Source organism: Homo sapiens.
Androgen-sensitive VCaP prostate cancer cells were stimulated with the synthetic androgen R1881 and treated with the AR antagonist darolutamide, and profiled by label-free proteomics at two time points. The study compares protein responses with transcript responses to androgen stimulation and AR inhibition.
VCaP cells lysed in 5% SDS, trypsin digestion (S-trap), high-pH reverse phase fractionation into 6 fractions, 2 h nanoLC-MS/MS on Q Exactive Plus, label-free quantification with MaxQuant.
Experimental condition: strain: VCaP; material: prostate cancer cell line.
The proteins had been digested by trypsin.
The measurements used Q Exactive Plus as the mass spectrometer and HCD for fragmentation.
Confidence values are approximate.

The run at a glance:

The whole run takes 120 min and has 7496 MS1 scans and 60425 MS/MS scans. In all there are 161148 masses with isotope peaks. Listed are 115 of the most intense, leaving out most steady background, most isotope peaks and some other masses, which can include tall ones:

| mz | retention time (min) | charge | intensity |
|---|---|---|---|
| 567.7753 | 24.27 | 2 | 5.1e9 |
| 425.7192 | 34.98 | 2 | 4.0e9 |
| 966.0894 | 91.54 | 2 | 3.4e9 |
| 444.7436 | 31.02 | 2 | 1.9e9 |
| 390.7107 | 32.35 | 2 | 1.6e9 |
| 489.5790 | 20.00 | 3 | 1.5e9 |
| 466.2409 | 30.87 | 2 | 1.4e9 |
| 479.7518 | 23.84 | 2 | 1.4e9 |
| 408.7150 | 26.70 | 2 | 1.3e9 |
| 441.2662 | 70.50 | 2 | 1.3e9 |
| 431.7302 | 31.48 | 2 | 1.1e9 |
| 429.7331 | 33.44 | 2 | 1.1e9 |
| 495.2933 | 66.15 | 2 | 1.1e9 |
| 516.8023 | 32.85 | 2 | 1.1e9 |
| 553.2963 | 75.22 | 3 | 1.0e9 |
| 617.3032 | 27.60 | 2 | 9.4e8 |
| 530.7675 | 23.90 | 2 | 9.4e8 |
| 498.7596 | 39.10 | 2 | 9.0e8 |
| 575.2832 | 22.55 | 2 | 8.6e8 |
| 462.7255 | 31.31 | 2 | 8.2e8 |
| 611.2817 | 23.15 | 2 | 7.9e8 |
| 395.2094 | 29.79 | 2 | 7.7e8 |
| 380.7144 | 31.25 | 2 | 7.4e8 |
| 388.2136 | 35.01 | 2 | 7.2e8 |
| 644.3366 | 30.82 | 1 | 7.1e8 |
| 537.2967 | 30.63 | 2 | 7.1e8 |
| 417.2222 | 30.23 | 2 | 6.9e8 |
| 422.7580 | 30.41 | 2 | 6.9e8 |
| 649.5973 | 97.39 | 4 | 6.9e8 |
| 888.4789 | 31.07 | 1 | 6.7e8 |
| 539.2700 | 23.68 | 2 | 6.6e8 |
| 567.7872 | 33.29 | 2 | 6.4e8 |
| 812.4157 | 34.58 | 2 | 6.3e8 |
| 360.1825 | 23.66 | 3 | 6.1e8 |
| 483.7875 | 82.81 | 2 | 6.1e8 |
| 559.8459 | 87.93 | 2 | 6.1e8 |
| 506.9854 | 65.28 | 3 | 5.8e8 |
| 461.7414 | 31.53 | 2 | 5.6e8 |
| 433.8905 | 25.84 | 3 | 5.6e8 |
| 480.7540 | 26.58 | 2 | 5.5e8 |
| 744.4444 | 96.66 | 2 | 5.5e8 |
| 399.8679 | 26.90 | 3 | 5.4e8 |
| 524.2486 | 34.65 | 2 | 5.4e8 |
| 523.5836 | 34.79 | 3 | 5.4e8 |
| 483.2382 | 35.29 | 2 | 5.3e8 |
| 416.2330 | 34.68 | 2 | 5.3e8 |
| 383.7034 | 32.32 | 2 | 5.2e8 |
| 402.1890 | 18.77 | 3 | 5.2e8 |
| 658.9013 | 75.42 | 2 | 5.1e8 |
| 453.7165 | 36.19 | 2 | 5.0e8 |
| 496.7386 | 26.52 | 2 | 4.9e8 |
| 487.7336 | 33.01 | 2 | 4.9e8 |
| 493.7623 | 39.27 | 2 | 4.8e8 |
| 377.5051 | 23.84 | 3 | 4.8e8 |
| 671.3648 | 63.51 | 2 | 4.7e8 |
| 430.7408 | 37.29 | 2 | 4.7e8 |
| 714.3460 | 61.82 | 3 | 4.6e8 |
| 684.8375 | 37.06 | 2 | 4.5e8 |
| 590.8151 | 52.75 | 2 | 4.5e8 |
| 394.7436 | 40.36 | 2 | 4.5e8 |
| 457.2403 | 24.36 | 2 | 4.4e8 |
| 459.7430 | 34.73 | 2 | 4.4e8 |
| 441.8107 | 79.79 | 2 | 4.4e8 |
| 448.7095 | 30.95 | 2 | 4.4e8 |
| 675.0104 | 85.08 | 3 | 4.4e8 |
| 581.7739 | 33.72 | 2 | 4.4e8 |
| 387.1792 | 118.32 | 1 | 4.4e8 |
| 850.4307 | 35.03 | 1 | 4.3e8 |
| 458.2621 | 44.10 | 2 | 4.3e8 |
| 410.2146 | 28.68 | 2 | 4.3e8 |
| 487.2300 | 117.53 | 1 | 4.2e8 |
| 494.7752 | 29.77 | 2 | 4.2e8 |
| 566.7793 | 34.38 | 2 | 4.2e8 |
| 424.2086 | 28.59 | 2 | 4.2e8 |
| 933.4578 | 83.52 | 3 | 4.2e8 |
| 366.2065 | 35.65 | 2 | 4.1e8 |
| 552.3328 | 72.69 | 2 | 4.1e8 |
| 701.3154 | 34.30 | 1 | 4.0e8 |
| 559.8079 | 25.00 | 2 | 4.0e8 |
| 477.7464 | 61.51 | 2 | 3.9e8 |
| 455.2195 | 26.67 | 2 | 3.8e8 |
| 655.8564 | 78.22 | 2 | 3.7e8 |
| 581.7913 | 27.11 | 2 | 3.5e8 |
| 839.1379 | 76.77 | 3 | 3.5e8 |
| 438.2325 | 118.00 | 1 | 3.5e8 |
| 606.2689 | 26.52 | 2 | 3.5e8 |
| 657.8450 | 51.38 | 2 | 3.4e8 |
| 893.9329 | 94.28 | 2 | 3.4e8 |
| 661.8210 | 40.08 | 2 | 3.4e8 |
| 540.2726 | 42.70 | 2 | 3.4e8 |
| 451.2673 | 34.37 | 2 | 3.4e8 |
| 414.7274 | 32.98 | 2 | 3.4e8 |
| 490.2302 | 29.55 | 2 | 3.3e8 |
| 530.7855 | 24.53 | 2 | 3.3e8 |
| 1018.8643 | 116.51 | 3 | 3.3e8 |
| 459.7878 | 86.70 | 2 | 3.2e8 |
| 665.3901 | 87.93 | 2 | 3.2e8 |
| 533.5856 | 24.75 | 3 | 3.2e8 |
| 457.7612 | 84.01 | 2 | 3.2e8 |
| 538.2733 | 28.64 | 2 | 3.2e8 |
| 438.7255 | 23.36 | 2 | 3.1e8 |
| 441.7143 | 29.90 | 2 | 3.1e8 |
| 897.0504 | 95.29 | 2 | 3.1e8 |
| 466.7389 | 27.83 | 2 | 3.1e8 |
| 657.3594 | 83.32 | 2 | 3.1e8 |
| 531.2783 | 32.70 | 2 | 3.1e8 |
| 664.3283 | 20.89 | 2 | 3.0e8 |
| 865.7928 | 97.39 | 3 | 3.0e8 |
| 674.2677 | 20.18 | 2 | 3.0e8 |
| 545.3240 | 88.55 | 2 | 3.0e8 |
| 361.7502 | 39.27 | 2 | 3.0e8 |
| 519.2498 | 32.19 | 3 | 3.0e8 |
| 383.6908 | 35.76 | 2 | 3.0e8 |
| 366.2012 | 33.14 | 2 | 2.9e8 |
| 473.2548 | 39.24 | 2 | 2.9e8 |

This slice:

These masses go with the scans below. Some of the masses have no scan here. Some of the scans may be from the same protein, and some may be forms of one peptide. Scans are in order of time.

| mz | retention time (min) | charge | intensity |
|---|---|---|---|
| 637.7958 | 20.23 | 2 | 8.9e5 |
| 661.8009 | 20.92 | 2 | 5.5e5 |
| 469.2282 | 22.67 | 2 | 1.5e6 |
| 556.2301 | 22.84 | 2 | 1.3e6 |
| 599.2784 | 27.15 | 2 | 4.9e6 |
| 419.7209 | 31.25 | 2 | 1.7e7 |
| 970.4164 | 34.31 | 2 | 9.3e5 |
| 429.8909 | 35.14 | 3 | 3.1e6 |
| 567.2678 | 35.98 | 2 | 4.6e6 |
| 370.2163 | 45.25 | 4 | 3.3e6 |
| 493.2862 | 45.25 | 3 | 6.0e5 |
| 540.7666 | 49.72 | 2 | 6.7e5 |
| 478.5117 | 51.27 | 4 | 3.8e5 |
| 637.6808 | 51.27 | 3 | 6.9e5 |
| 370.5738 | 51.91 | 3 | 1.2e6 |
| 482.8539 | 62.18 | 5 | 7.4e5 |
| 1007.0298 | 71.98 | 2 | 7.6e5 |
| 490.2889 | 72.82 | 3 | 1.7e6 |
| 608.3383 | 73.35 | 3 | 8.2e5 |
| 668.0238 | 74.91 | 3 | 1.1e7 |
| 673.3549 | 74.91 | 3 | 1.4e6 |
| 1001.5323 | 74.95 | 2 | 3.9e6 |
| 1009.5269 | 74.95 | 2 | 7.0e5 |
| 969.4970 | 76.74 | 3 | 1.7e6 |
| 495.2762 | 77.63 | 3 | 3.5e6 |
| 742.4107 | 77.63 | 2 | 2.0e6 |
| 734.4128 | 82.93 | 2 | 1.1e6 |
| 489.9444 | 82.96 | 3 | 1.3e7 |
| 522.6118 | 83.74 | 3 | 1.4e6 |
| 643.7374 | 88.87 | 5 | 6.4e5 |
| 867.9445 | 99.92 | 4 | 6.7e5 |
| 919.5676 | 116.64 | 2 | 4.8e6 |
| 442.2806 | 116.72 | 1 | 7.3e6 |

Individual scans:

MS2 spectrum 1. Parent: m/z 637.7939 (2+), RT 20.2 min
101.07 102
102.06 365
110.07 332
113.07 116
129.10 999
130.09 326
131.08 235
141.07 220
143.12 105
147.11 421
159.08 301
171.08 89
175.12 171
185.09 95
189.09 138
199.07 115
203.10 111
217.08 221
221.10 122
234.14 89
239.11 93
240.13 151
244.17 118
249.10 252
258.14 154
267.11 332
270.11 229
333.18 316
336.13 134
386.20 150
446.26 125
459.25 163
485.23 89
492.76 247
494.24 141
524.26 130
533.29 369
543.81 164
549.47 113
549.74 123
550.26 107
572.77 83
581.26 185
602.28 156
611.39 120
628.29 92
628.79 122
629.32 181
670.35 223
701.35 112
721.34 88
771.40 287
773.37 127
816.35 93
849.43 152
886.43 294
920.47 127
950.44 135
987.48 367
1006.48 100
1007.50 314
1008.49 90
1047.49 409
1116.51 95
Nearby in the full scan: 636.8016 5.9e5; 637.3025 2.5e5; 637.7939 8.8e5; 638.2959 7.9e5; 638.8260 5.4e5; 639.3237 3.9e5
ID: ASETDTHSIGEK
Reliability: highly likely
Competing matches: none in contention
Source protein: BCL2/adenovirus E1B 19 kDa protein-interacting protein 3 (BNIP3, Q12983)
Assignments: 147.11 = y1; 333.18 = y3; 446.26 = y4; 533.29 = y5; 670.35 = y6; 771.40 = y7; 386.20 = y7^2; 886.43 = y8; 987.48 = y9; 494.24 = y9^2; 1116.51 = y10; 602.28 = y11^2; 159.08 = b2; 129.10 = y1-H2O; 130.09 = y1-NH3; 258.14 = y2-H2O; 485.23 = y9-H2O^2; 141.07 = b2-H2O; 270.11 = b3-H2O; 131.08 = a2; 628.79 = precursor-H2O^2; 189.09 = internal-SE-CO; 199.07 = internal-SE-H2O; 217.08 = internal-SE; 221.10 = internal-TH-H2O; 239.11 = internal-TH; 102.06 = imm(E); 110.07 = imm(H)

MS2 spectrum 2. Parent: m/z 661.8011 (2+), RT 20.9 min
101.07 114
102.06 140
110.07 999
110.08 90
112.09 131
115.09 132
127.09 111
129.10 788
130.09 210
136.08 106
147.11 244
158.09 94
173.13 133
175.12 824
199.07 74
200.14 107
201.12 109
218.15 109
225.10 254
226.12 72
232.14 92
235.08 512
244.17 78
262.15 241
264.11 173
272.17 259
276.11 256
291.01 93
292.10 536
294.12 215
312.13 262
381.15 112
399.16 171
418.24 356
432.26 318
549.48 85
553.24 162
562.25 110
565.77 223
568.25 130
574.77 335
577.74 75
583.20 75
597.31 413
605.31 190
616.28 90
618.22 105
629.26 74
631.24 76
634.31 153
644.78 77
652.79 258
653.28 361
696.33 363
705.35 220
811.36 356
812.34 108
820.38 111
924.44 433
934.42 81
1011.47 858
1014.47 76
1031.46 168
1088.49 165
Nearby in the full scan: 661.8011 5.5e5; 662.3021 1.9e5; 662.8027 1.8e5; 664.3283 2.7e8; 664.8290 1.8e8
ID: SSHSLDYDKDR
Reliability: almost certain
Competing matches: none in contention
Source protein: Protein TASOR (TASOR, Q9UK61)
Assignments: 175.12 = y1; 418.24 = y3; 696.33 = y5; 811.36 = y6; 924.44 = y7; 1011.47 = y8; 574.77 = y9^2; 312.13 = b3; 399.16 = b4; 158.09 = y1-NH3; 565.77 = y9-H2O^2; 294.12 = b3-H2O; 381.15 = b4-H2O; 652.79 = precursor-H2O^2; 173.13 = internal-SL-CO; 201.12 = internal-SL; 225.10 = internal-SH; 110.07 = imm(H); 112.09 = imm(R-NH3); 136.08 = imm(Y)

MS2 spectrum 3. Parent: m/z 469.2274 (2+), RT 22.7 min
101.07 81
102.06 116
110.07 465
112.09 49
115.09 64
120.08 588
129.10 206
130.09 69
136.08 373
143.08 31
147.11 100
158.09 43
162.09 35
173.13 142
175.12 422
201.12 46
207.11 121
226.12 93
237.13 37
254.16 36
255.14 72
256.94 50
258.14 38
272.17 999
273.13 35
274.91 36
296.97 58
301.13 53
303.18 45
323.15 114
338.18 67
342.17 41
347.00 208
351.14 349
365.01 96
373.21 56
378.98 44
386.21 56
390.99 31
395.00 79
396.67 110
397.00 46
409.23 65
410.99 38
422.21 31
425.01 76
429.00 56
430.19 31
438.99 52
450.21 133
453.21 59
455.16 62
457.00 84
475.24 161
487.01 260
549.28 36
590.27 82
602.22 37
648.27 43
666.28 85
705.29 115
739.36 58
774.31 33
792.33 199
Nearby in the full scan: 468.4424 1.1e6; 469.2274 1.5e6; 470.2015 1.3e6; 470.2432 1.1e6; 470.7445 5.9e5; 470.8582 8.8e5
ID: [+27.9949]-NAHVTDPR
Reliability: more likely than not
Competing matches: none in contention
Source protein: NADH dehydrogenase [ubiquinone] 1 alpha subcomplex subunit 6 (NDUFA6, P56556), if the peptide is right
Assignments: 175.12 = y1; 272.17 = y2; 351.14 = b3; 450.21 = b4; 666.28 = b6; 158.09 = y1-NH3; 254.16 = y2-H2O; 255.14 = y2-NH3; 648.27 = b6-H2O; 323.15 = a3; 422.21 = a4; 338.18 = internal-HVT; 453.21 = internal-HVTD; 110.07 = imm(H); 112.09 = imm(R-NH3)

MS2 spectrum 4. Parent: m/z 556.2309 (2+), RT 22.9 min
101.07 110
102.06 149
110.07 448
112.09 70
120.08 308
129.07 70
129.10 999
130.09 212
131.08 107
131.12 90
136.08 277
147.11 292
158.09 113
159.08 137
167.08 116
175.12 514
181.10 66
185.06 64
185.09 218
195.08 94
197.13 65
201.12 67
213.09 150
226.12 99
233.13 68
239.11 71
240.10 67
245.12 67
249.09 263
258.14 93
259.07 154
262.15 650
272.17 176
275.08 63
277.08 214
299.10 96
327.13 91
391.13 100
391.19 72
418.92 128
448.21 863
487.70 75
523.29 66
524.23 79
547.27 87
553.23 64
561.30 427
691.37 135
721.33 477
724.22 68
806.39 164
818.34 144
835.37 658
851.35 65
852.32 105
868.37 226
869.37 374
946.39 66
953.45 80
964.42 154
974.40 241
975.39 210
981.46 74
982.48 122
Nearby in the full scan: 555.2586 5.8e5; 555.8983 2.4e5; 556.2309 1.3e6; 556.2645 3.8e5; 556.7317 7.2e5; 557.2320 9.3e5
ID: M[+15.9949]ENC[+57.0215]LGESR
Reliability: almost certain
Competing matches: none in contention
Source protein: LIM domain and actin-binding protein 1 (LIMA1, Q9UHB6)
Assignments: 175.12 = y1; 262.15 = y2; 391.19 = y3; 448.21 = y4; 561.30 = y5; 721.33 = y6; 835.37 = y7; 964.42 = y8; 277.08 = b2; 391.13 = b3; 158.09 = y1-NH3; 245.12 = y2-NH3; 818.34 = y7-NH3; 213.09 = b2-CH4SO; 259.07 = b2-H2O; 327.13 = b3-CH4SO; 249.09 = a2; 524.23 = precursor-CH4SO^2; 275.08 = internal-NC[+57.0215]; 102.06 = imm(E); 112.09 = imm(R-NH3)

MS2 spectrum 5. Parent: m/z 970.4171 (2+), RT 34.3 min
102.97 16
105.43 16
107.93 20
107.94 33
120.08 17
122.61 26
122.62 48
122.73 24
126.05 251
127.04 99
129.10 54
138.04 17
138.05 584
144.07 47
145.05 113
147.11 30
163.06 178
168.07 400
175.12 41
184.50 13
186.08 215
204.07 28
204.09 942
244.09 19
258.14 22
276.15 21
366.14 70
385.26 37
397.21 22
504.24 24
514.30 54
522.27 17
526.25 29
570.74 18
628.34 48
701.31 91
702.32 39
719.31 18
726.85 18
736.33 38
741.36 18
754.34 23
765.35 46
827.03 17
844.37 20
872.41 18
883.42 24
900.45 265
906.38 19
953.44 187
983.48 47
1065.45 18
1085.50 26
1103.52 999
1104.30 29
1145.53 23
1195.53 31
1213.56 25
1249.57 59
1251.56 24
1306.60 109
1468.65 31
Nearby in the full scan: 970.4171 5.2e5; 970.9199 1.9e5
ID: no reliable match

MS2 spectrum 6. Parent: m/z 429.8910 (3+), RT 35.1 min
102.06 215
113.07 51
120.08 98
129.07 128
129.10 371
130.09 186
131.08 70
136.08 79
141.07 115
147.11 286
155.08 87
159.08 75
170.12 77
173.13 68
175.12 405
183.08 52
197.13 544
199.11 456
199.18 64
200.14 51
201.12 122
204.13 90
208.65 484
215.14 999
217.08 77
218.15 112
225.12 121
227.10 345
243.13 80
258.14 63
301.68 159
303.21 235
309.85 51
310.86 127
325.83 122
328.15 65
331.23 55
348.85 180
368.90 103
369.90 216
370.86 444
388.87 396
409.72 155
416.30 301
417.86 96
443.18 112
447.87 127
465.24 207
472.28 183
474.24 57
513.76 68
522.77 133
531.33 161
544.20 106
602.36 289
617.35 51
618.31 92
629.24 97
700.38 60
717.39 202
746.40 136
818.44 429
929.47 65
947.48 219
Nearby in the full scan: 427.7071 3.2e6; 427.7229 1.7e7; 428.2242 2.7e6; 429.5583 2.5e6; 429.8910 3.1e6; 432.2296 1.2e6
ID: ELPETDADLKR at M+1
Reliability: highly likely
Competing matches: none in contention
Source protein: Histone PARylation factor 1 (HPF1, Q9NWY4) (or a close relative)
Assignments: 175.12 = y1; 303.21 = y2; 416.30 = y3; 208.65 = y3^2; 531.33 = y4; 602.36 = y5; 301.68 = y5^2; 717.39 = y6; 818.44 = y7; 409.72 = y7^2; 947.48 = y8; 474.24 = y8^2; 522.77 = y9^2; 348.85 = y9^3; 243.13 = b2; 200.14 = y3-NH3^2; 929.47 = y8-H2O; 465.24 = y8-H2O^2; 513.76 = y9-H2O^2; 225.12 = b2-H2O; 102.06 = a1; 215.14 = a2; 199.11 = internal-PE-CO; 217.08 = internal-TD; 227.10 = internal-PE; 328.15 = internal-PET; 443.18 = internal-PETD; 629.24 = internal-PETDAD

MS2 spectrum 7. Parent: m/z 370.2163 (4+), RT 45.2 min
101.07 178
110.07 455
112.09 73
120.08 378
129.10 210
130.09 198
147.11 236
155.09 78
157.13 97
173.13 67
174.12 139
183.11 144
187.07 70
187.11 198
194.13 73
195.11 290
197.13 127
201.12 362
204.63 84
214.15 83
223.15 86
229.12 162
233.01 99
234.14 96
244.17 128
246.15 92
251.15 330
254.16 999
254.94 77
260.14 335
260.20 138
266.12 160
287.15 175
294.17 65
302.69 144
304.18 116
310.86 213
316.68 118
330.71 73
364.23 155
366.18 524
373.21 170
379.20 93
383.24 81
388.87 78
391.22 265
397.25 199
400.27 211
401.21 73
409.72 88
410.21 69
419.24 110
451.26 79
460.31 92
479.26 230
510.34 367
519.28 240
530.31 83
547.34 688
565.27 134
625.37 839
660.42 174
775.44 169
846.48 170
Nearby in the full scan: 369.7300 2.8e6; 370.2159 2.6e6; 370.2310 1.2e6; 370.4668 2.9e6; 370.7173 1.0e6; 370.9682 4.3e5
ID: RPHQIADLFRPK
Reliability: almost certain
Competing matches: none in contention
Source protein: Mitochondrial amidoxime-reducing component 1 (MTARC1, Q5VT66)
Assignments: 147.11 = y1; 244.17 = y2; 400.27 = y3; 547.34 = y4; 660.42 = y5; 330.71 = y5^2; 775.44 = y6; 846.48 = y7; 254.16 = b2; 391.22 = b3; 519.28 = b4; 260.14 = b4^2; 316.68 = b5^2; 409.72 = b7^2; 129.10 = y1-H2O; 130.09 = y1-NH3; 383.24 = y3-NH3; 530.31 = y4-NH3; 373.21 = b3-H2O; 187.11 = b3-H2O^2; 401.21 = b7-NH3^2; 187.07 = internal-AD; 201.12 = internal-DL-CO; 229.12 = internal-DL; 266.12 = internal-HQ; 304.18 = internal-FR; 101.07 = imm(Q); 110.07 = imm(H); 112.09 = imm(R-NH3); 120.08 = imm(F)

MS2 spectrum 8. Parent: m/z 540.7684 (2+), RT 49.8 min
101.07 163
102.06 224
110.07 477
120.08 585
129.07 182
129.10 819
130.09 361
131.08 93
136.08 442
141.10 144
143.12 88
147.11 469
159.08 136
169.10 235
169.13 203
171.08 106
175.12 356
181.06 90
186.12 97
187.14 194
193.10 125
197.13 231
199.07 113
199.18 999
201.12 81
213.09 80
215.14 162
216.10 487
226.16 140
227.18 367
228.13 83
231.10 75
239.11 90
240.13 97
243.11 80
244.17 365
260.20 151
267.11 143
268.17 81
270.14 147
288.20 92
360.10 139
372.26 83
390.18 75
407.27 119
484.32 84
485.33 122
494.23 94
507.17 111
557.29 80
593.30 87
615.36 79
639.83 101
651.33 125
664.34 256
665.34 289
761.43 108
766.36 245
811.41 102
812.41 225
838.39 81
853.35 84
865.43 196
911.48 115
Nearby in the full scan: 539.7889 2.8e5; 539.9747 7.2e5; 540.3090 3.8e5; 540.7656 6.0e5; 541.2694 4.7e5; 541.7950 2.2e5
ID: TNVDEDFIK
Reliability: highly likely
Competing matches: none in contention
Source protein: Ectopic P granules protein 5 homolog (EPG5, Q9HCE0)
Assignments: 147.11 = y1; 260.20 = y2; 407.27 = y3; 651.33 = y5; 766.36 = y6; 865.43 = y7; 216.10 = b2; 129.10 = y1-H2O; 130.09 = y1-NH3; 199.07 = b2-NH3; 360.10 = internal-DED; 507.17 = internal-DEDF; 102.06 = imm(E); 120.08 = imm(F)

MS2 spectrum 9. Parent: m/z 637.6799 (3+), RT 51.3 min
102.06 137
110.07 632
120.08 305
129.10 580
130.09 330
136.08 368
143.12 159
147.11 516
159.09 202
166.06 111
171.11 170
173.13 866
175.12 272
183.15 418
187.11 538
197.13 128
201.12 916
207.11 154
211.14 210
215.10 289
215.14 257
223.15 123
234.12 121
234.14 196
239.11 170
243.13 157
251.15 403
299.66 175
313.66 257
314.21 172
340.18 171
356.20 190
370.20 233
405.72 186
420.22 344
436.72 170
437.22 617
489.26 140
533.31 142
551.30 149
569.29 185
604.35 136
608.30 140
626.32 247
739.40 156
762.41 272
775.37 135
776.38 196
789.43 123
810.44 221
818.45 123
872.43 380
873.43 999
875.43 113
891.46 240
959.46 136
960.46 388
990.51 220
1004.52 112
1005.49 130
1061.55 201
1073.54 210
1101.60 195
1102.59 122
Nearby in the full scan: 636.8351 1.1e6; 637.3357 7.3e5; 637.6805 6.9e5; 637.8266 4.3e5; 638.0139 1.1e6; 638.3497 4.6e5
ID: LHHTHIAPLESAAIWSK
Reliability: almost certain
Competing matches: none in contention
Source protein: Protein TMEPAI (PMEPA1, Q969W9)
Assignments: 147.11 = y1; 234.14 = y2; 420.22 = y3; 533.31 = y4; 604.35 = y5; 762.41 = y7; 891.46 = y8; 1101.60 = y10; 551.30 = y10^2; 251.15 = b2; 489.26 = b4; 626.32 = b5; 313.66 = b5^2; 739.40 = b6; 370.20 = b6^2; 810.44 = b7; 405.72 = b7^2; 129.10 = y1-H2O; 130.09 = y1-NH3; 608.30 = b5-H2O; 223.15 = a2; 183.15 = internal-PL-CO; 211.14 = internal-PL; 215.14 = internal-LE-CO; 239.11 = internal-HT; 243.13 = internal-LE; 340.18 = internal-PLE; 569.29 = internal-PLESAA; 102.06 = imm(E); 110.07 = imm(H); 159.09 = imm(W)
Likely also present: SILSPGGSC[+57.0215]GPIK/2 at m/z 636.84, with 201.12 = b2; 314.21 = b3; 775.37 = y8; 872.43 = y9; 959.46 = y10

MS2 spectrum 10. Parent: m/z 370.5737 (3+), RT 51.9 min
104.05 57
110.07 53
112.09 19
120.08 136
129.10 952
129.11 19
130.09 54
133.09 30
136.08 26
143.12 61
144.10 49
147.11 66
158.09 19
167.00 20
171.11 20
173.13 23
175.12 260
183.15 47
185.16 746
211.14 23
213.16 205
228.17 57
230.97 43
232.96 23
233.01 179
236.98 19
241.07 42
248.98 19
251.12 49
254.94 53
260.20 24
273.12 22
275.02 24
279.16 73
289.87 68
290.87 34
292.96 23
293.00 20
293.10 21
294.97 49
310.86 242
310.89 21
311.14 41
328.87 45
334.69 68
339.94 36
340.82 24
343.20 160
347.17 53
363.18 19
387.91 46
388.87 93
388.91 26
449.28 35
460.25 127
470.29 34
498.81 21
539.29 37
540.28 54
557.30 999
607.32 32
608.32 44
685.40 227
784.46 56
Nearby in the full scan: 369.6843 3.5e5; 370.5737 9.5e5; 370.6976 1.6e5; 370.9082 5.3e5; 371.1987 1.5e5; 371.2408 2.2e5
ID: LVLVKPLGDR
Reliability: almost certain
Competing matches: none in contention
Source protein: Protein TASOR (TASOR, Q9UK61)
Assignments: 175.12 = y1; 347.17 = y3; 460.25 = y4; 557.30 = y5; 279.16 = y5^2; 685.40 = y6; 343.20 = y6^2; 784.46 = y7; 449.28 = y8^2; 498.81 = y9^2; 213.16 = b2; 158.09 = y1-NH3; 273.12 = y2-NH3; 539.29 = y5-H2O; 540.28 = y5-NH3; 334.69 = y6-NH3^2; 185.16 = a2; 143.12 = internal-LG-CO; 171.11 = internal-LG; 183.15 = internal-PL-CO; 211.14 = internal-PL; 228.17 = internal-VK; 112.09 = imm(R-NH3)

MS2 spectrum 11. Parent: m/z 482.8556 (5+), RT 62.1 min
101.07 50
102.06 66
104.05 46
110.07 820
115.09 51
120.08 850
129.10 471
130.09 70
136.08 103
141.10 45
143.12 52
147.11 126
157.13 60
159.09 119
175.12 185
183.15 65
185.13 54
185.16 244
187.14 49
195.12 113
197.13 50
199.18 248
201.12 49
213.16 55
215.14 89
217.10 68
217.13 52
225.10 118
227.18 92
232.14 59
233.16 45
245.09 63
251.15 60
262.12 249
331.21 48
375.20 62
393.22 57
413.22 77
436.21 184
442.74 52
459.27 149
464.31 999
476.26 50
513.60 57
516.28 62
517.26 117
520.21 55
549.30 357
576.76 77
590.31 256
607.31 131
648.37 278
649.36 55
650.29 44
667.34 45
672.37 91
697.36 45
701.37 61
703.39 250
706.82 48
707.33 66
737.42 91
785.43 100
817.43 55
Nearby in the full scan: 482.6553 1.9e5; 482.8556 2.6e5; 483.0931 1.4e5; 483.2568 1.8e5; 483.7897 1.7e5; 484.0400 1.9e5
ID: VISHM[+15.9949]LSSHGGEIFLHVLSSSR at M+1
Reliability: highly likely
Competing matches: none in contention
Source protein: Integrator complex subunit 13 (INTS13, Q9NVM9)
Assignments: 175.12 = y1; 436.21 = y4; 549.30 = y5; 648.37 = y6; 785.43 = y7; 393.22 = y7^2; 701.37 = y13^2; 513.60 = y14^3; 213.16 = b2; 697.36 = b6; 185.16 = a2; 102.06 = imm(E); 104.05 = imm(M); 110.07 = imm(H); 120.08 = imm(F)

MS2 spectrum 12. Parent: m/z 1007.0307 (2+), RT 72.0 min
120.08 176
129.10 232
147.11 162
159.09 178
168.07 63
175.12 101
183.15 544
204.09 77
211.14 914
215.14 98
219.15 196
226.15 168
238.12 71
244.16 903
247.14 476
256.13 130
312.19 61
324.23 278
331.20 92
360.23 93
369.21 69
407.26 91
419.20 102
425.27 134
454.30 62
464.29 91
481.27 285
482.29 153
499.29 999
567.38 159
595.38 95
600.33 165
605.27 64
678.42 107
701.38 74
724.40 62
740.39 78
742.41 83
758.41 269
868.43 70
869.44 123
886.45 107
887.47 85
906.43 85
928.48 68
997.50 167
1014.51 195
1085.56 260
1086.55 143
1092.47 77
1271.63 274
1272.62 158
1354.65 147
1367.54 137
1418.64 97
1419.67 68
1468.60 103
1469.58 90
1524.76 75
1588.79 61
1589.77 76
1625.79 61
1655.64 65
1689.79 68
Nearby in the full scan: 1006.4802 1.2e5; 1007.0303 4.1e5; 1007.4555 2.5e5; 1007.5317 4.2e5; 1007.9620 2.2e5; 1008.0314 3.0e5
ID: PLLTGLM[+15.9949]WAQQGTTPGTPK
Reliability: almost certain
Competing matches: none in contention
Source protein: Mannosyl-oligosaccharide glucosidase (MOGS, Q13724)
Assignments: 147.11 = y1; 244.16 = y2; 499.29 = y5; 600.33 = y6; 701.38 = y7; 758.41 = y8; 886.45 = y9; 1014.51 = y10; 1085.56 = y11; 1271.63 = y12; 1588.79 = y15; 211.14 = b2; 324.23 = b3; 425.27 = b4; 482.29 = b5; 595.38 = b6; 742.41 = b7; 928.48 = b8; 129.10 = y1-H2O; 226.15 = y2-H2O; 481.27 = y5-H2O; 740.39 = y8-H2O; 869.44 = y9-NH3; 997.50 = y10-NH3; 407.26 = b4-H2O; 464.29 = b5-H2O; 678.42 = b7-CH4SO; 724.40 = b7-H2O; 183.15 = a2; 454.30 = a5; 567.38 = a6; 215.14 = internal-LT; 238.12 = internal-TPG-H2O; 256.13 = internal-TPG; 419.20 = internal-TGLM[+15.9949]; 159.09 = imm(W)

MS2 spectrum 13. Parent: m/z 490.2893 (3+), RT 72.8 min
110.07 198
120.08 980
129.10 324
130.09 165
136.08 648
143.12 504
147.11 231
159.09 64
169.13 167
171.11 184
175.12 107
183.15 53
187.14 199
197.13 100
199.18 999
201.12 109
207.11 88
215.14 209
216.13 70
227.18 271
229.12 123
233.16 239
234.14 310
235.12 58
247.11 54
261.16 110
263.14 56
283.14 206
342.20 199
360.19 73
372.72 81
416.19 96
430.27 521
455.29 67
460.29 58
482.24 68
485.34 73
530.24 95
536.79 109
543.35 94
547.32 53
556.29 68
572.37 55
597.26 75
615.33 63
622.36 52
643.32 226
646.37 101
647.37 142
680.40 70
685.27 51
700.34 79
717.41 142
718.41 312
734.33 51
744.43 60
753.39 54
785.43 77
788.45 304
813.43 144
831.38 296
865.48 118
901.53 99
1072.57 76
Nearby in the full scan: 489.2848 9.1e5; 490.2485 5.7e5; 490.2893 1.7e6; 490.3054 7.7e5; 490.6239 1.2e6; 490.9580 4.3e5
ID: ILGLSGTFHIPVSK
Reliability: almost certain
Competing matches: none in contention
Source protein: Sodium/bile acid cotransporter 5 (SLC10A5, Q5PT55)
Assignments: 147.11 = y1; 234.14 = y2; 430.27 = y4; 543.35 = y5; 680.40 = y6; 1072.57 = y10; 536.79 = y10^2; 227.18 = b2; 129.10 = y1-H2O; 130.09 = y1-NH3; 216.13 = y2-H2O; 199.18 = a2; 110.07 = imm(H); 120.08 = imm(F)

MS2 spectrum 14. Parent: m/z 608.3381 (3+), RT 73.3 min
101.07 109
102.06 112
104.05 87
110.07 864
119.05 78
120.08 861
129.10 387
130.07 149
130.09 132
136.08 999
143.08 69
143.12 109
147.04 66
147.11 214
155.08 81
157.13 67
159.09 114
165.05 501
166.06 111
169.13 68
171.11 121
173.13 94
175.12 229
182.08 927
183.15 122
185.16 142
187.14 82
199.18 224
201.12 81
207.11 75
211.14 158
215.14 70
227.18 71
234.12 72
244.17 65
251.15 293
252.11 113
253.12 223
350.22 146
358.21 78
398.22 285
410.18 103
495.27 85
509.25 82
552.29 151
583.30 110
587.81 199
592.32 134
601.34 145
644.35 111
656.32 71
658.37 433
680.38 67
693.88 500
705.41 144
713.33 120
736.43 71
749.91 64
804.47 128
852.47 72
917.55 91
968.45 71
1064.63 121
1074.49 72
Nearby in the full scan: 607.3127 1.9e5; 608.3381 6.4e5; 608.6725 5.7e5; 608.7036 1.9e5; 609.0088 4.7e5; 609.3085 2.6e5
ID: VLHNQLVLFHNAIAAY
Reliability: almost certain
Competing matches: none in contention
Source protein: Arfaptin-1 (ARFIP1, P53367)
Assignments: 182.08 = y1; 253.12 = y2; 680.38 = y12^2; 350.22 = b3; 592.32 = b5; 705.41 = b6; 804.47 = b7; 917.55 = b8; 1064.63 = b9; 601.34 = b10^2; 658.37 = b11^2; 693.88 = b12^2; 185.16 = a2; 143.08 = internal-AA; 251.15 = internal-LH; 252.11 = internal-HN; 398.22 = internal-LFH; 101.07 = imm(Q); 110.07 = imm(H); 120.08 = imm(F); 136.08 = imm(Y)

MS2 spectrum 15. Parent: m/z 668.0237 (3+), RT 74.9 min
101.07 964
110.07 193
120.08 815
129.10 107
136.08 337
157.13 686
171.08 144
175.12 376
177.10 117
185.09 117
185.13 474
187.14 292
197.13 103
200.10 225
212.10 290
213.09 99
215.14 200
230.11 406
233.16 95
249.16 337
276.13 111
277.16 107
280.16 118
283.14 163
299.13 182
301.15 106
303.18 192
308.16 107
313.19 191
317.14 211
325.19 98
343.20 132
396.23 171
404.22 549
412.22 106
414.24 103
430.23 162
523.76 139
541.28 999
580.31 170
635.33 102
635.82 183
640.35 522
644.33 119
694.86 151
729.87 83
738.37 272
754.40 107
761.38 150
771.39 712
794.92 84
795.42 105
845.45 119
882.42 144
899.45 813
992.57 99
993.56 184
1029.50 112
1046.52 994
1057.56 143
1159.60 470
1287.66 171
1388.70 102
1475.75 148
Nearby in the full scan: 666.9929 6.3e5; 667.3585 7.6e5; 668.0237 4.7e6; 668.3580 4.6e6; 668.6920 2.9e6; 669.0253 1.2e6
ID: LAQTLSTQLFQMVHTQR
Reliability: almost certain
Competing matches: none in contention
Source protein: Arfaptin-1 (ARFIP1, P53367)
Assignments: 175.12 = y1; 303.18 = y2; 404.22 = y3; 541.28 = y4; 640.35 = y5; 771.39 = y6; 899.45 = y7; 1046.52 = y8; 523.76 = y8^2; 1159.60 = y9; 580.31 = y9^2; 1287.66 = y10; 644.33 = y10^2; 1388.70 = y11; 694.86 = y11^2; 1475.75 = y12; 738.37 = y12^2; 794.92 = y13^2; 185.13 = b2; 313.19 = b3; 414.24 = b4; 882.42 = y7-NH3; 1029.50 = y8-NH3; 635.33 = y10-H2O^2; 635.82 = y10-NH3^2; 729.87 = y12-NH3^2; 396.23 = b4-H2O; 157.13 = a2; 187.14 = internal-TL-CO; 197.13 = internal-TL-H2O; 200.10 = internal-AQ; 212.10 = internal-QT-H2O; 215.14 = internal-TL; 230.11 = internal-QT; 276.13 = internal-FQ; 283.14 = internal-AQT-H2O; 299.13 = internal-STQ-H2O; 301.15 = internal-AQT; 317.14 = internal-STQ; 325.19 = internal-QTL-H2O; 343.20 = internal-QTL; 430.23 = internal-QTLS; 101.07 = imm(Q); 110.07 = imm(H); 120.08 = imm(F); 795.42 = y13^2 iso1

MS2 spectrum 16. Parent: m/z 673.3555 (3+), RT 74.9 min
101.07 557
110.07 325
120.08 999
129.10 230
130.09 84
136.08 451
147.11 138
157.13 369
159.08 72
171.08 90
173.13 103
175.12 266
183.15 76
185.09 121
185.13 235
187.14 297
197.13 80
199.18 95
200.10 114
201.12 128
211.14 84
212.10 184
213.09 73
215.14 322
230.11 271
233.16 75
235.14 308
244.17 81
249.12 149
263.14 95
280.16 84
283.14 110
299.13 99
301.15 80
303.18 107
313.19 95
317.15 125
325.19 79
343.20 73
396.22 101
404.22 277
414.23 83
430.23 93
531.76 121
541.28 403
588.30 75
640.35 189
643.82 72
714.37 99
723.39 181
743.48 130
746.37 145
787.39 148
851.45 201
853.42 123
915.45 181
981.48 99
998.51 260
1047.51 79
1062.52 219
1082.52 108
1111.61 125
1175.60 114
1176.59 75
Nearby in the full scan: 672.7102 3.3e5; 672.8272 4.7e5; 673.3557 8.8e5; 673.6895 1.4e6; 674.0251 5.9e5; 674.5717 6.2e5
Compared with scan 15, this peptide measures about 16.00 Da heavier. The peaks in common include that scan's b2, b3, b4, y1, y2, y3, y4 and y5. Shifted by that mass, divided by the ion's charge: scan 15's y6 to 787.39, y7 to 915.45, y8 to 1062.52, y8^2 to 531.76, y9 to 1175.60.
ID: LAQTLSTQLFQM[+15.9949]VHTQR
Reliability: almost certain
Competing matches: none in contention
Source protein: Arfaptin-1 (ARFIP1, P53367)
Assignments: 175.12 = y1; 303.18 = y2; 404.22 = y3; 541.28 = y4; 640.35 = y5; 787.39 = y6; 915.45 = y7; 1062.52 = y8; 531.76 = y8^2; 1175.60 = y9; 588.30 = y9^2; 746.37 = y12^2; 185.13 = b2; 313.19 = b3; 414.23 = b4; 723.39 = y6-CH4SO; 851.45 = y7-CH4SO; 998.51 = y8-CH4SO; 643.82 = y10-NH3^2; 714.37 = y12-CH4SO^2; 396.22 = b4-H2O; 157.13 = a2; 173.13 = internal-LS-CO; 187.14 = internal-TL-CO; 197.13 = internal-TL-H2O; 200.10 = internal-AQ; 201.12 = internal-LS; 212.10 = internal-QT-H2O; 215.14 = internal-TL; 230.11 = internal-QT; 283.14 = internal-AQT-H2O; 299.13 = internal-STQ-H2O; 301.15 = internal-AQT; 317.15 = internal-STQ; 325.19 = internal-QTL-H2O; 343.20 = internal-QTL; 430.23 = internal-QTLS; 101.07 = imm(Q); 110.07 = imm(H); 120.08 = imm(F)

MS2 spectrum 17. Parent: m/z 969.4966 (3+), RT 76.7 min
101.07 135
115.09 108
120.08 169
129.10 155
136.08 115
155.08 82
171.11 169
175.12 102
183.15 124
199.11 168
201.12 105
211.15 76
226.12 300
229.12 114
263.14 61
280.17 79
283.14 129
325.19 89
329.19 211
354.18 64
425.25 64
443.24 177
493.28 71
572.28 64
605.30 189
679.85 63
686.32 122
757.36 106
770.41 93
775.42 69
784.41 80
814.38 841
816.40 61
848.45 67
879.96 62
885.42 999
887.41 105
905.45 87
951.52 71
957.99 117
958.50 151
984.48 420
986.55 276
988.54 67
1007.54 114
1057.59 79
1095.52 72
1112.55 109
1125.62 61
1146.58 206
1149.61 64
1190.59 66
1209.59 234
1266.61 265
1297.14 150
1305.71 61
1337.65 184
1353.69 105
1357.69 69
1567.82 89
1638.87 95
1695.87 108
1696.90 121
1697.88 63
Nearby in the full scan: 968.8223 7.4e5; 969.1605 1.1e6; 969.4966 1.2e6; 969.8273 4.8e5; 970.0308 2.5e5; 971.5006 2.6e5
ID: TPLCLVYCVRPGGPIAGPQVAGANENPGR
Reliability: almost certain
Competing matches: none in contention
Source protein: Protein KTI12 homolog (KTI12, Q96EK9)
Assignments: 175.12 = y1; 329.19 = y3; 443.24 = y4; 572.28 = y5; 686.32 = y6; 757.36 = y7; 814.38 = y8; 885.42 = y9; 984.48 = y10; 1112.55 = y11; 1209.59 = y12; 605.30 = y12^2; 1266.61 = y13; 1337.65 = y14; 879.96 = y19^2; 957.99 = y20^2; 1007.54 = y21^2; 199.11 = b2; 1697.88 = b17; 1095.52 = y11-NH3; 1357.69 = b28-H2O^2; 171.11 = a2; 155.08 = internal-PG; 183.15 = internal-PL-CO; 211.15 = internal-PL; 226.12 = internal-PQ; 263.14 = internal-VY; 283.14 = internal-GPQ; 325.19 = internal-PQV; 354.18 = internal-AGPQ; 493.28 = internal-PGGPIA; 101.07 = imm(Q); 136.08 = imm(Y)

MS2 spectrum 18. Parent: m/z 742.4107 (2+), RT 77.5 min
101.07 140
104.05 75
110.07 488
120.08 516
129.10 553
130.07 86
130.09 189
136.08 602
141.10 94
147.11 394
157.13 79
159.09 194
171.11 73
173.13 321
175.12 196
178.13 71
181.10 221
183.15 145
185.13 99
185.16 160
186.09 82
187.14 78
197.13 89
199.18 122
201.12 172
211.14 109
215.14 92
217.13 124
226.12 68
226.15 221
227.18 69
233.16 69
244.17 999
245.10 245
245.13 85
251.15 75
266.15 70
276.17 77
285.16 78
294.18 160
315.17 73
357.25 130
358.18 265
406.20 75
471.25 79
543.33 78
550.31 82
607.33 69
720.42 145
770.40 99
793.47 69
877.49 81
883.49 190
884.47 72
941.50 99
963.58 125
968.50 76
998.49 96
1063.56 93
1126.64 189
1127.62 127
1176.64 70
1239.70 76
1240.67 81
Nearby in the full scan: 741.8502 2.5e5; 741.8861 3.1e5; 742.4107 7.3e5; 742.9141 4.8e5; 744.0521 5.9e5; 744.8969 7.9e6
ID: M[+15.9949]PLYGLHLWLPK
Reliability: almost certain
Competing matches: none in contention
Source protein: NADH-ubiquinone oxidoreductase chain 4 (MT-ND4, P03905)
Assignments: 147.11 = y1; 244.17 = y2; 357.25 = y3; 543.33 = y4; 793.47 = y6; 963.58 = y8; 1126.64 = y9; 245.10 = b2; 358.18 = b3; 941.50 = b8; 471.25 = b8^2; 1240.67 = b10; 129.10 = y1-H2O; 130.09 = y1-NH3; 226.15 = y2-H2O; 181.10 = b2-CH4SO; 294.18 = b3-CH4SO; 877.49 = b8-CH4SO; 171.11 = internal-GL; 183.15 = internal-PL-CO; 211.14 = internal-PL; 251.15 = internal-LH; 550.31 = internal-LHLW; 104.05 = imm(M); 110.07 = imm(H); 136.08 = imm(Y); 159.09 = imm(W)

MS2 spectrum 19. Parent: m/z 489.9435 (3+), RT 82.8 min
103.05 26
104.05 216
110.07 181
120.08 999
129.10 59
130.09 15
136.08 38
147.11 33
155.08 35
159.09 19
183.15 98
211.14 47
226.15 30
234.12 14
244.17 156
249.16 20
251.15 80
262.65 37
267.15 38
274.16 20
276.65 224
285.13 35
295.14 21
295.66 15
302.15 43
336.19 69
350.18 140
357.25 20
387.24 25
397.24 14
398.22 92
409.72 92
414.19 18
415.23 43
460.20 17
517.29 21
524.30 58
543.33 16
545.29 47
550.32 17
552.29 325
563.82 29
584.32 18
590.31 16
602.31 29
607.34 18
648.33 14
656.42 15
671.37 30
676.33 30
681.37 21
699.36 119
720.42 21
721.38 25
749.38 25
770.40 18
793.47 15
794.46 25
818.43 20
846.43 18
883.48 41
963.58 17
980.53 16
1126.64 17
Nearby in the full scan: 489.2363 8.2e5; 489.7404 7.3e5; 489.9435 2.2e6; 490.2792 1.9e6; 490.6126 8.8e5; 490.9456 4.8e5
Relative to scan 18, the neutral mass is about 16.00 Da lighter. The peaks in common include that scan's y1, y2, y3, y4, y6, y8 and y9.
ID: MPLYGLHLWLPK
Reliability: almost certain
Competing matches: none in contention
Source protein: NADH-ubiquinone oxidoreductase chain 4 (MT-ND4, P03905)
Assignments: 147.11 = y1; 244.17 = y2; 357.25 = y3; 543.33 = y4; 656.42 = y5; 793.47 = y6; 397.24 = y6^2; 963.58 = y8; 1126.64 = y9; 563.82 = y9^2; 129.10 = y1-H2O; 130.09 = y1-NH3; 226.15 = y2-H2O; 104.05 = imm(M); 110.07 = imm(H); 136.08 = imm(Y); 159.09 = imm(W)

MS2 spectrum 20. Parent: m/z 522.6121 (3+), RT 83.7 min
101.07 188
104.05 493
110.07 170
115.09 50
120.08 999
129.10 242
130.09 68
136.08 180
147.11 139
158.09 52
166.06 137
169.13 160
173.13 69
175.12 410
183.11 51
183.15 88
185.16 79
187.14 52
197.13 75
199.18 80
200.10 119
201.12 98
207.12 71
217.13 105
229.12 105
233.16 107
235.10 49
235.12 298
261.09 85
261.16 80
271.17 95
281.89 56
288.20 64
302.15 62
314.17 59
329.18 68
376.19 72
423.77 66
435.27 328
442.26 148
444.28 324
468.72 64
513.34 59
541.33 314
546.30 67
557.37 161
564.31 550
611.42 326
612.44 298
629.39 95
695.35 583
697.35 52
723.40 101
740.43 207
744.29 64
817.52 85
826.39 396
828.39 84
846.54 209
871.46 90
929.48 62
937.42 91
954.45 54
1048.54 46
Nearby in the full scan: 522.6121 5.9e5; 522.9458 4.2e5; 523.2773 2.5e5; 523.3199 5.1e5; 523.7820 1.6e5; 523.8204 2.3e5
ID: KAELVAQMMEFIR
Reliability: almost certain
Competing matches: none in contention
Source protein: Maestro heat-like repeat-containing protein family member 1 (MROH1, Q8NDA8)
Assignments: 175.12 = y1; 288.20 = y2; 435.27 = y3; 564.31 = y4; 695.35 = y5; 826.39 = y6; 954.45 = y7; 329.18 = b3; 442.26 = b4; 541.33 = b5; 271.17 = b5^2; 740.43 = b7; 158.09 = y1-NH3; 546.30 = y4-H2O; 937.42 = y7-NH3; 468.72 = y7-H2O^2; 183.11 = b2-NH3; 723.40 = b7-NH3; 200.10 = internal-AQ; 233.16 = internal-FI-CO; 261.09 = internal-ME; 261.16 = internal-FI; 314.17 = internal-AEL; 101.07 = imm(Q); 104.05 = imm(M); 120.08 = imm(F)
Likely also present: LDFLIPLSK/2 at m/z 523.32, with 147.11 = y1; 229.12 = b2; 376.19 = b3; 444.28 = y4; 557.37 = y5; 817.52 = y7

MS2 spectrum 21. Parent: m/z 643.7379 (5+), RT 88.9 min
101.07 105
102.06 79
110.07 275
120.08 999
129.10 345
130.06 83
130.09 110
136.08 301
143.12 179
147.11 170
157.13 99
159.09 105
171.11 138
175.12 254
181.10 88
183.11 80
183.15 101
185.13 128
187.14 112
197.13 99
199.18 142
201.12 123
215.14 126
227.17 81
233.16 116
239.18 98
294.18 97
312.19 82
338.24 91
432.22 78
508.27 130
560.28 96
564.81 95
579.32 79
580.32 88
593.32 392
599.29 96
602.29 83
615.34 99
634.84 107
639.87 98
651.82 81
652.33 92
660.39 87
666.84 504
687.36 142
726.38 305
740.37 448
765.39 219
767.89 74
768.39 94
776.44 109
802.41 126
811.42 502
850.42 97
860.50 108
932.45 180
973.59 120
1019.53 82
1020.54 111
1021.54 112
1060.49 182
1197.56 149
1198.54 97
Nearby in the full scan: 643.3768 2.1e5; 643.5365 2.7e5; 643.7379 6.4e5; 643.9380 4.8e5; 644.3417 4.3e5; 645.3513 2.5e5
ID: GRPEPLDLHLGM[+15.9949]FLPTLLHQATAEQQER at M+1
Reliability: highly likely
Competing matches: none in contention
Source protein: Isoform 2 of Peroxisomal acyl-coenzyme A oxidase 1 (ACOX1, Q15067-2) (or a close relative)
Assignments: 175.12 = y1; 432.22 = y3; 560.28 = y4; 932.45 = y8; 1060.49 = y9; 1197.56 = y10; 599.29 = y10^2; 811.42 = y14^2; 765.39 = b7; 508.27 = b9^2; 564.81 = b10^2; 593.32 = b11^2; 666.84 = b12^2; 740.37 = b13^2; 802.41 = y14-H2O^2; 143.12 = internal-LG-CO; 171.11 = internal-LG; 187.14 = internal-TL-CO; 197.13 = internal-TL-H2O; 199.18 = internal-LL-CO; 215.14 = internal-TL; 227.17 = internal-LL; 294.18 = internal-LPT-H2O; 312.19 = internal-LPT; 101.07 = imm(Q); 102.06 = imm(E); 110.07 = imm(H); 120.08 = imm(F)

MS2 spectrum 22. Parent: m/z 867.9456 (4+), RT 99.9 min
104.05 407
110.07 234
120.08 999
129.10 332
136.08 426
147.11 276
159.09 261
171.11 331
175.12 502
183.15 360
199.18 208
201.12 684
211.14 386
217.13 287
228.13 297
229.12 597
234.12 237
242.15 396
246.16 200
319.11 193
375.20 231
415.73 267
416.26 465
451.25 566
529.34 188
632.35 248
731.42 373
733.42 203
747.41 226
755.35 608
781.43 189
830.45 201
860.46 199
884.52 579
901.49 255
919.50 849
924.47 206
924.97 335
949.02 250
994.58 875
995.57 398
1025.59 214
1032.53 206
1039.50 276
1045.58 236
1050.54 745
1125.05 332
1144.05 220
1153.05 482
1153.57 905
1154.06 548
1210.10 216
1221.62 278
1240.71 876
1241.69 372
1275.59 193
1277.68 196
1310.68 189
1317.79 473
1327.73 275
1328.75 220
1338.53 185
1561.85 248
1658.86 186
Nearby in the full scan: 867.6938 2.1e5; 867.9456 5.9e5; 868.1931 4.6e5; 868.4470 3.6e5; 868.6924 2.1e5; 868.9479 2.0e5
ID: THGPQLLTAMIGGLDDGDNPHSPVALEAMLGLAR at M+1
Reliability: highly likely
Competing matches: none in contention
Source protein: Maestro heat-like repeat-containing protein family member 1 (MROH1, Q8NDA8)
Assignments: 175.12 = y1; 246.16 = y2; 416.26 = y4; 529.34 = y5; 731.42 = y7; 860.46 = y8; 1240.71 = y12; 1327.73 = y13; 1561.85 = y15; 781.43 = y15^2; 924.47 = y18^2; 1039.50 = y20^2; 1153.05 = y23^2; 747.41 = b7; 919.50 = b9; 1050.54 = b10; 1277.68 = b13; 1658.86 = y16-NH3; 1144.05 = y23-H2O^2; 830.45 = b8-H2O; 415.73 = b8-H2O^2; 901.49 = b9-H2O; 451.25 = b9-H2O^2; 1032.53 = b10-H2O; 1154.06 = b23-H2O^2; 171.11 = internal-IG; 201.12 = internal-LD-CO; 228.13 = internal-IGG; 229.12 = internal-LD; 242.15 = internal-QL; 104.05 = imm(M); 110.07 = imm(H); 924.97 = y18^2 iso1

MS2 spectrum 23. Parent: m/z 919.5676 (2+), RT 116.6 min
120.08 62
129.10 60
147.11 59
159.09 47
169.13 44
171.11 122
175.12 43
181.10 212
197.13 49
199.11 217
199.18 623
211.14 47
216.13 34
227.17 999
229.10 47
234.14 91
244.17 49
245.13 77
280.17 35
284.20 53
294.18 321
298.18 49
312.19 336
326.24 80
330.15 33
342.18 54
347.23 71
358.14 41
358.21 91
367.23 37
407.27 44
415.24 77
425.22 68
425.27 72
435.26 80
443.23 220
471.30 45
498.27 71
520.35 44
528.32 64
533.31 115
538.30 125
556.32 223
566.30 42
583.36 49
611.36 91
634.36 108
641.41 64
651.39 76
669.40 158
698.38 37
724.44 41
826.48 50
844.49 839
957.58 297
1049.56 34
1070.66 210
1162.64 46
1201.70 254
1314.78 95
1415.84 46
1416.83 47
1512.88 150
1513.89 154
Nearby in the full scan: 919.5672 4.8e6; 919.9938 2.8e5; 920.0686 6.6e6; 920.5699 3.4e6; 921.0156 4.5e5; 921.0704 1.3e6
ID: LIVPTIMLLPLTWLSK
Reliability: almost certain
Competing matches: none in contention
Source protein: NADH-ubiquinone oxidoreductase chain 4 (MT-ND4, P03905)
Assignments: 147.11 = y1; 234.14 = y2; 347.23 = y3; 533.31 = y4; 634.36 = y5; 844.49 = y7; 957.58 = y8; 1070.66 = y9; 1201.70 = y10; 1314.78 = y11; 1415.84 = y12; 1512.88 = y13; 227.17 = b2; 326.24 = b3; 129.10 = y1-H2O; 216.13 = y2-H2O; 826.48 = y7-H2O; 199.18 = a2; 169.13 = internal-VP-CO; 171.11 = internal-PT-CO; 181.10 = internal-PT-H2O; 197.13 = internal-VP; 199.11 = internal-PT; 211.14 = internal-LP; 245.13 = internal-IM; 280.17 = internal-VPT-H2O; 294.18 = internal-PTI-H2O; 298.18 = internal-VPT; 312.19 = internal-PTI; 358.21 = internal-IML; 425.27 = internal-LPLT; 443.23 = internal-PTIM; 471.30 = internal-IMLL; 498.27 = internal-PLTW; 556.32 = internal-PTIML; 611.36 = internal-PLTWL; 669.40 = internal-PTIMLL; 698.38 = internal-PLTWLS; 159.09 = imm(W); 1416.83 = y12 iso1; 1513.89 = y13 iso1

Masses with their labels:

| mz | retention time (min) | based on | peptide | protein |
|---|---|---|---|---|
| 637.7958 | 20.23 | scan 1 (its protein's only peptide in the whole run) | ASETDTHSIGEK | BNIP3 (rests on one peptide) |
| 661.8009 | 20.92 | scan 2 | SSHSLDYDKDR | TASOR |
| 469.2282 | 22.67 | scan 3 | [+27.9949]-NAHVTDPR (uncertain) | NDUFA6, if the peptide is right |
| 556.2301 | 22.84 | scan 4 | M[+15.9949]ENC[+57.0215]LGESR | LIMA1 |
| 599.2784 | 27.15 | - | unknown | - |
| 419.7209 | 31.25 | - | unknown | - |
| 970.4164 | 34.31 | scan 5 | unknown | - |
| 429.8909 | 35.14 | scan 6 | ELPETDADLKR at M+1 | HPF1 (or a close relative) |
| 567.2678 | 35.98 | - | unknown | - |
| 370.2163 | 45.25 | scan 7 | RPHQIADLFRPK | MTARC1 |
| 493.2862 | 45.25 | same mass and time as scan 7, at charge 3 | RPHQIADLFRPK | MTARC1 |
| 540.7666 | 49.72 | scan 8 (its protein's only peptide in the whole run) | TNVDEDFIK | EPG5 (rests on one peptide) |
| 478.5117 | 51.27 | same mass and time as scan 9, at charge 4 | LHHTHIAPLESAAIWSK | PMEPA1 |
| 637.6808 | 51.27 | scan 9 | LHHTHIAPLESAAIWSK | PMEPA1 |
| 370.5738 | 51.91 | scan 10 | LVLVKPLGDR | TASOR |
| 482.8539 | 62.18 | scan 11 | VISHM[+15.9949]LSSHGGEIFLHVLSSSR at M+1 | INTS13 |
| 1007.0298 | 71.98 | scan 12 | PLLTGLM[+15.9949]WAQQGTTPGTPK | MOGS |
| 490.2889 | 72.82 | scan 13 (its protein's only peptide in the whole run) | ILGLSGTFHIPVSK | SLC10A5 (rests on one peptide) |
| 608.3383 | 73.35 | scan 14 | VLHNQLVLFHNAIAAY | ARFIP1 |
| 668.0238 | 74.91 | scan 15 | LAQTLSTQLFQMVHTQR | ARFIP1 |
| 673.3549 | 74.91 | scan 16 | LAQTLSTQLFQM[+15.9949]VHTQR | ARFIP1 |
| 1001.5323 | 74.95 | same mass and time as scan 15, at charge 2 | LAQTLSTQLFQMVHTQR | ARFIP1 |
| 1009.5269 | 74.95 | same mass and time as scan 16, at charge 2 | LAQTLSTQLFQM[+15.9949]VHTQR | ARFIP1 |
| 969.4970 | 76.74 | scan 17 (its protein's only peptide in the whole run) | TPLCLVYCVRPGGPIAGPQVAGANENPGR | KTI12 (rests on one peptide) |
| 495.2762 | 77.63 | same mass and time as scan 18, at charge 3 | M[+15.9949]PLYGLHLWLPK | MT-ND4 |
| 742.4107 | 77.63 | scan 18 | M[+15.9949]PLYGLHLWLPK | MT-ND4 |
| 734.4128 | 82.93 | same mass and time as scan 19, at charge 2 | MPLYGLHLWLPK | MT-ND4 |
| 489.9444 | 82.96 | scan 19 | MPLYGLHLWLPK | MT-ND4 |
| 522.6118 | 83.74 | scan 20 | KAELVAQMMEFIR | MROH1 |
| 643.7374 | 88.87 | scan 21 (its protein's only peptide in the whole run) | GRPEPLDLHLGM[+15.9949]FLPTLLHQATAEQQER at M+1 | ACOX1 (or a close relative) (rests on one peptide) |
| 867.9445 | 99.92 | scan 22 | THGPQLLTAMIGGLDDGDNPHSPVALEAMLGLAR at M+1 | MROH1 |
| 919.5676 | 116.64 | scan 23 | LIVPTIMLLPLTWLSK | MT-ND4 |
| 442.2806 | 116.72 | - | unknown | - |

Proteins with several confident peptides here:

- Scans 2 and 10: 2 peptides of Protein TASOR (TASOR, Q9UK61). These scans cover residues 456-465 and 670-680 of its 1670 residues.
- Scans 14, 15 and 16: 2 peptides of Arfaptin-1 (ARFIP1, P53367). These scans cover residues 178-194 and 325-340 of its 373 residues.
- Scans 18, 19 and 23: 2 peptides of NADH-ubiquinone oxidoreductase chain 4 (MT-ND4, P03905). These scans cover residues 4-19 and 207-218 of its 459 residues.
- Scans 20 and 22: 2 peptides of Maestro heat-like repeat-containing protein family member 1 (MROH1, Q8NDA8). These scans cover residues 817-829 and 1400-1433 of its 1641 residues.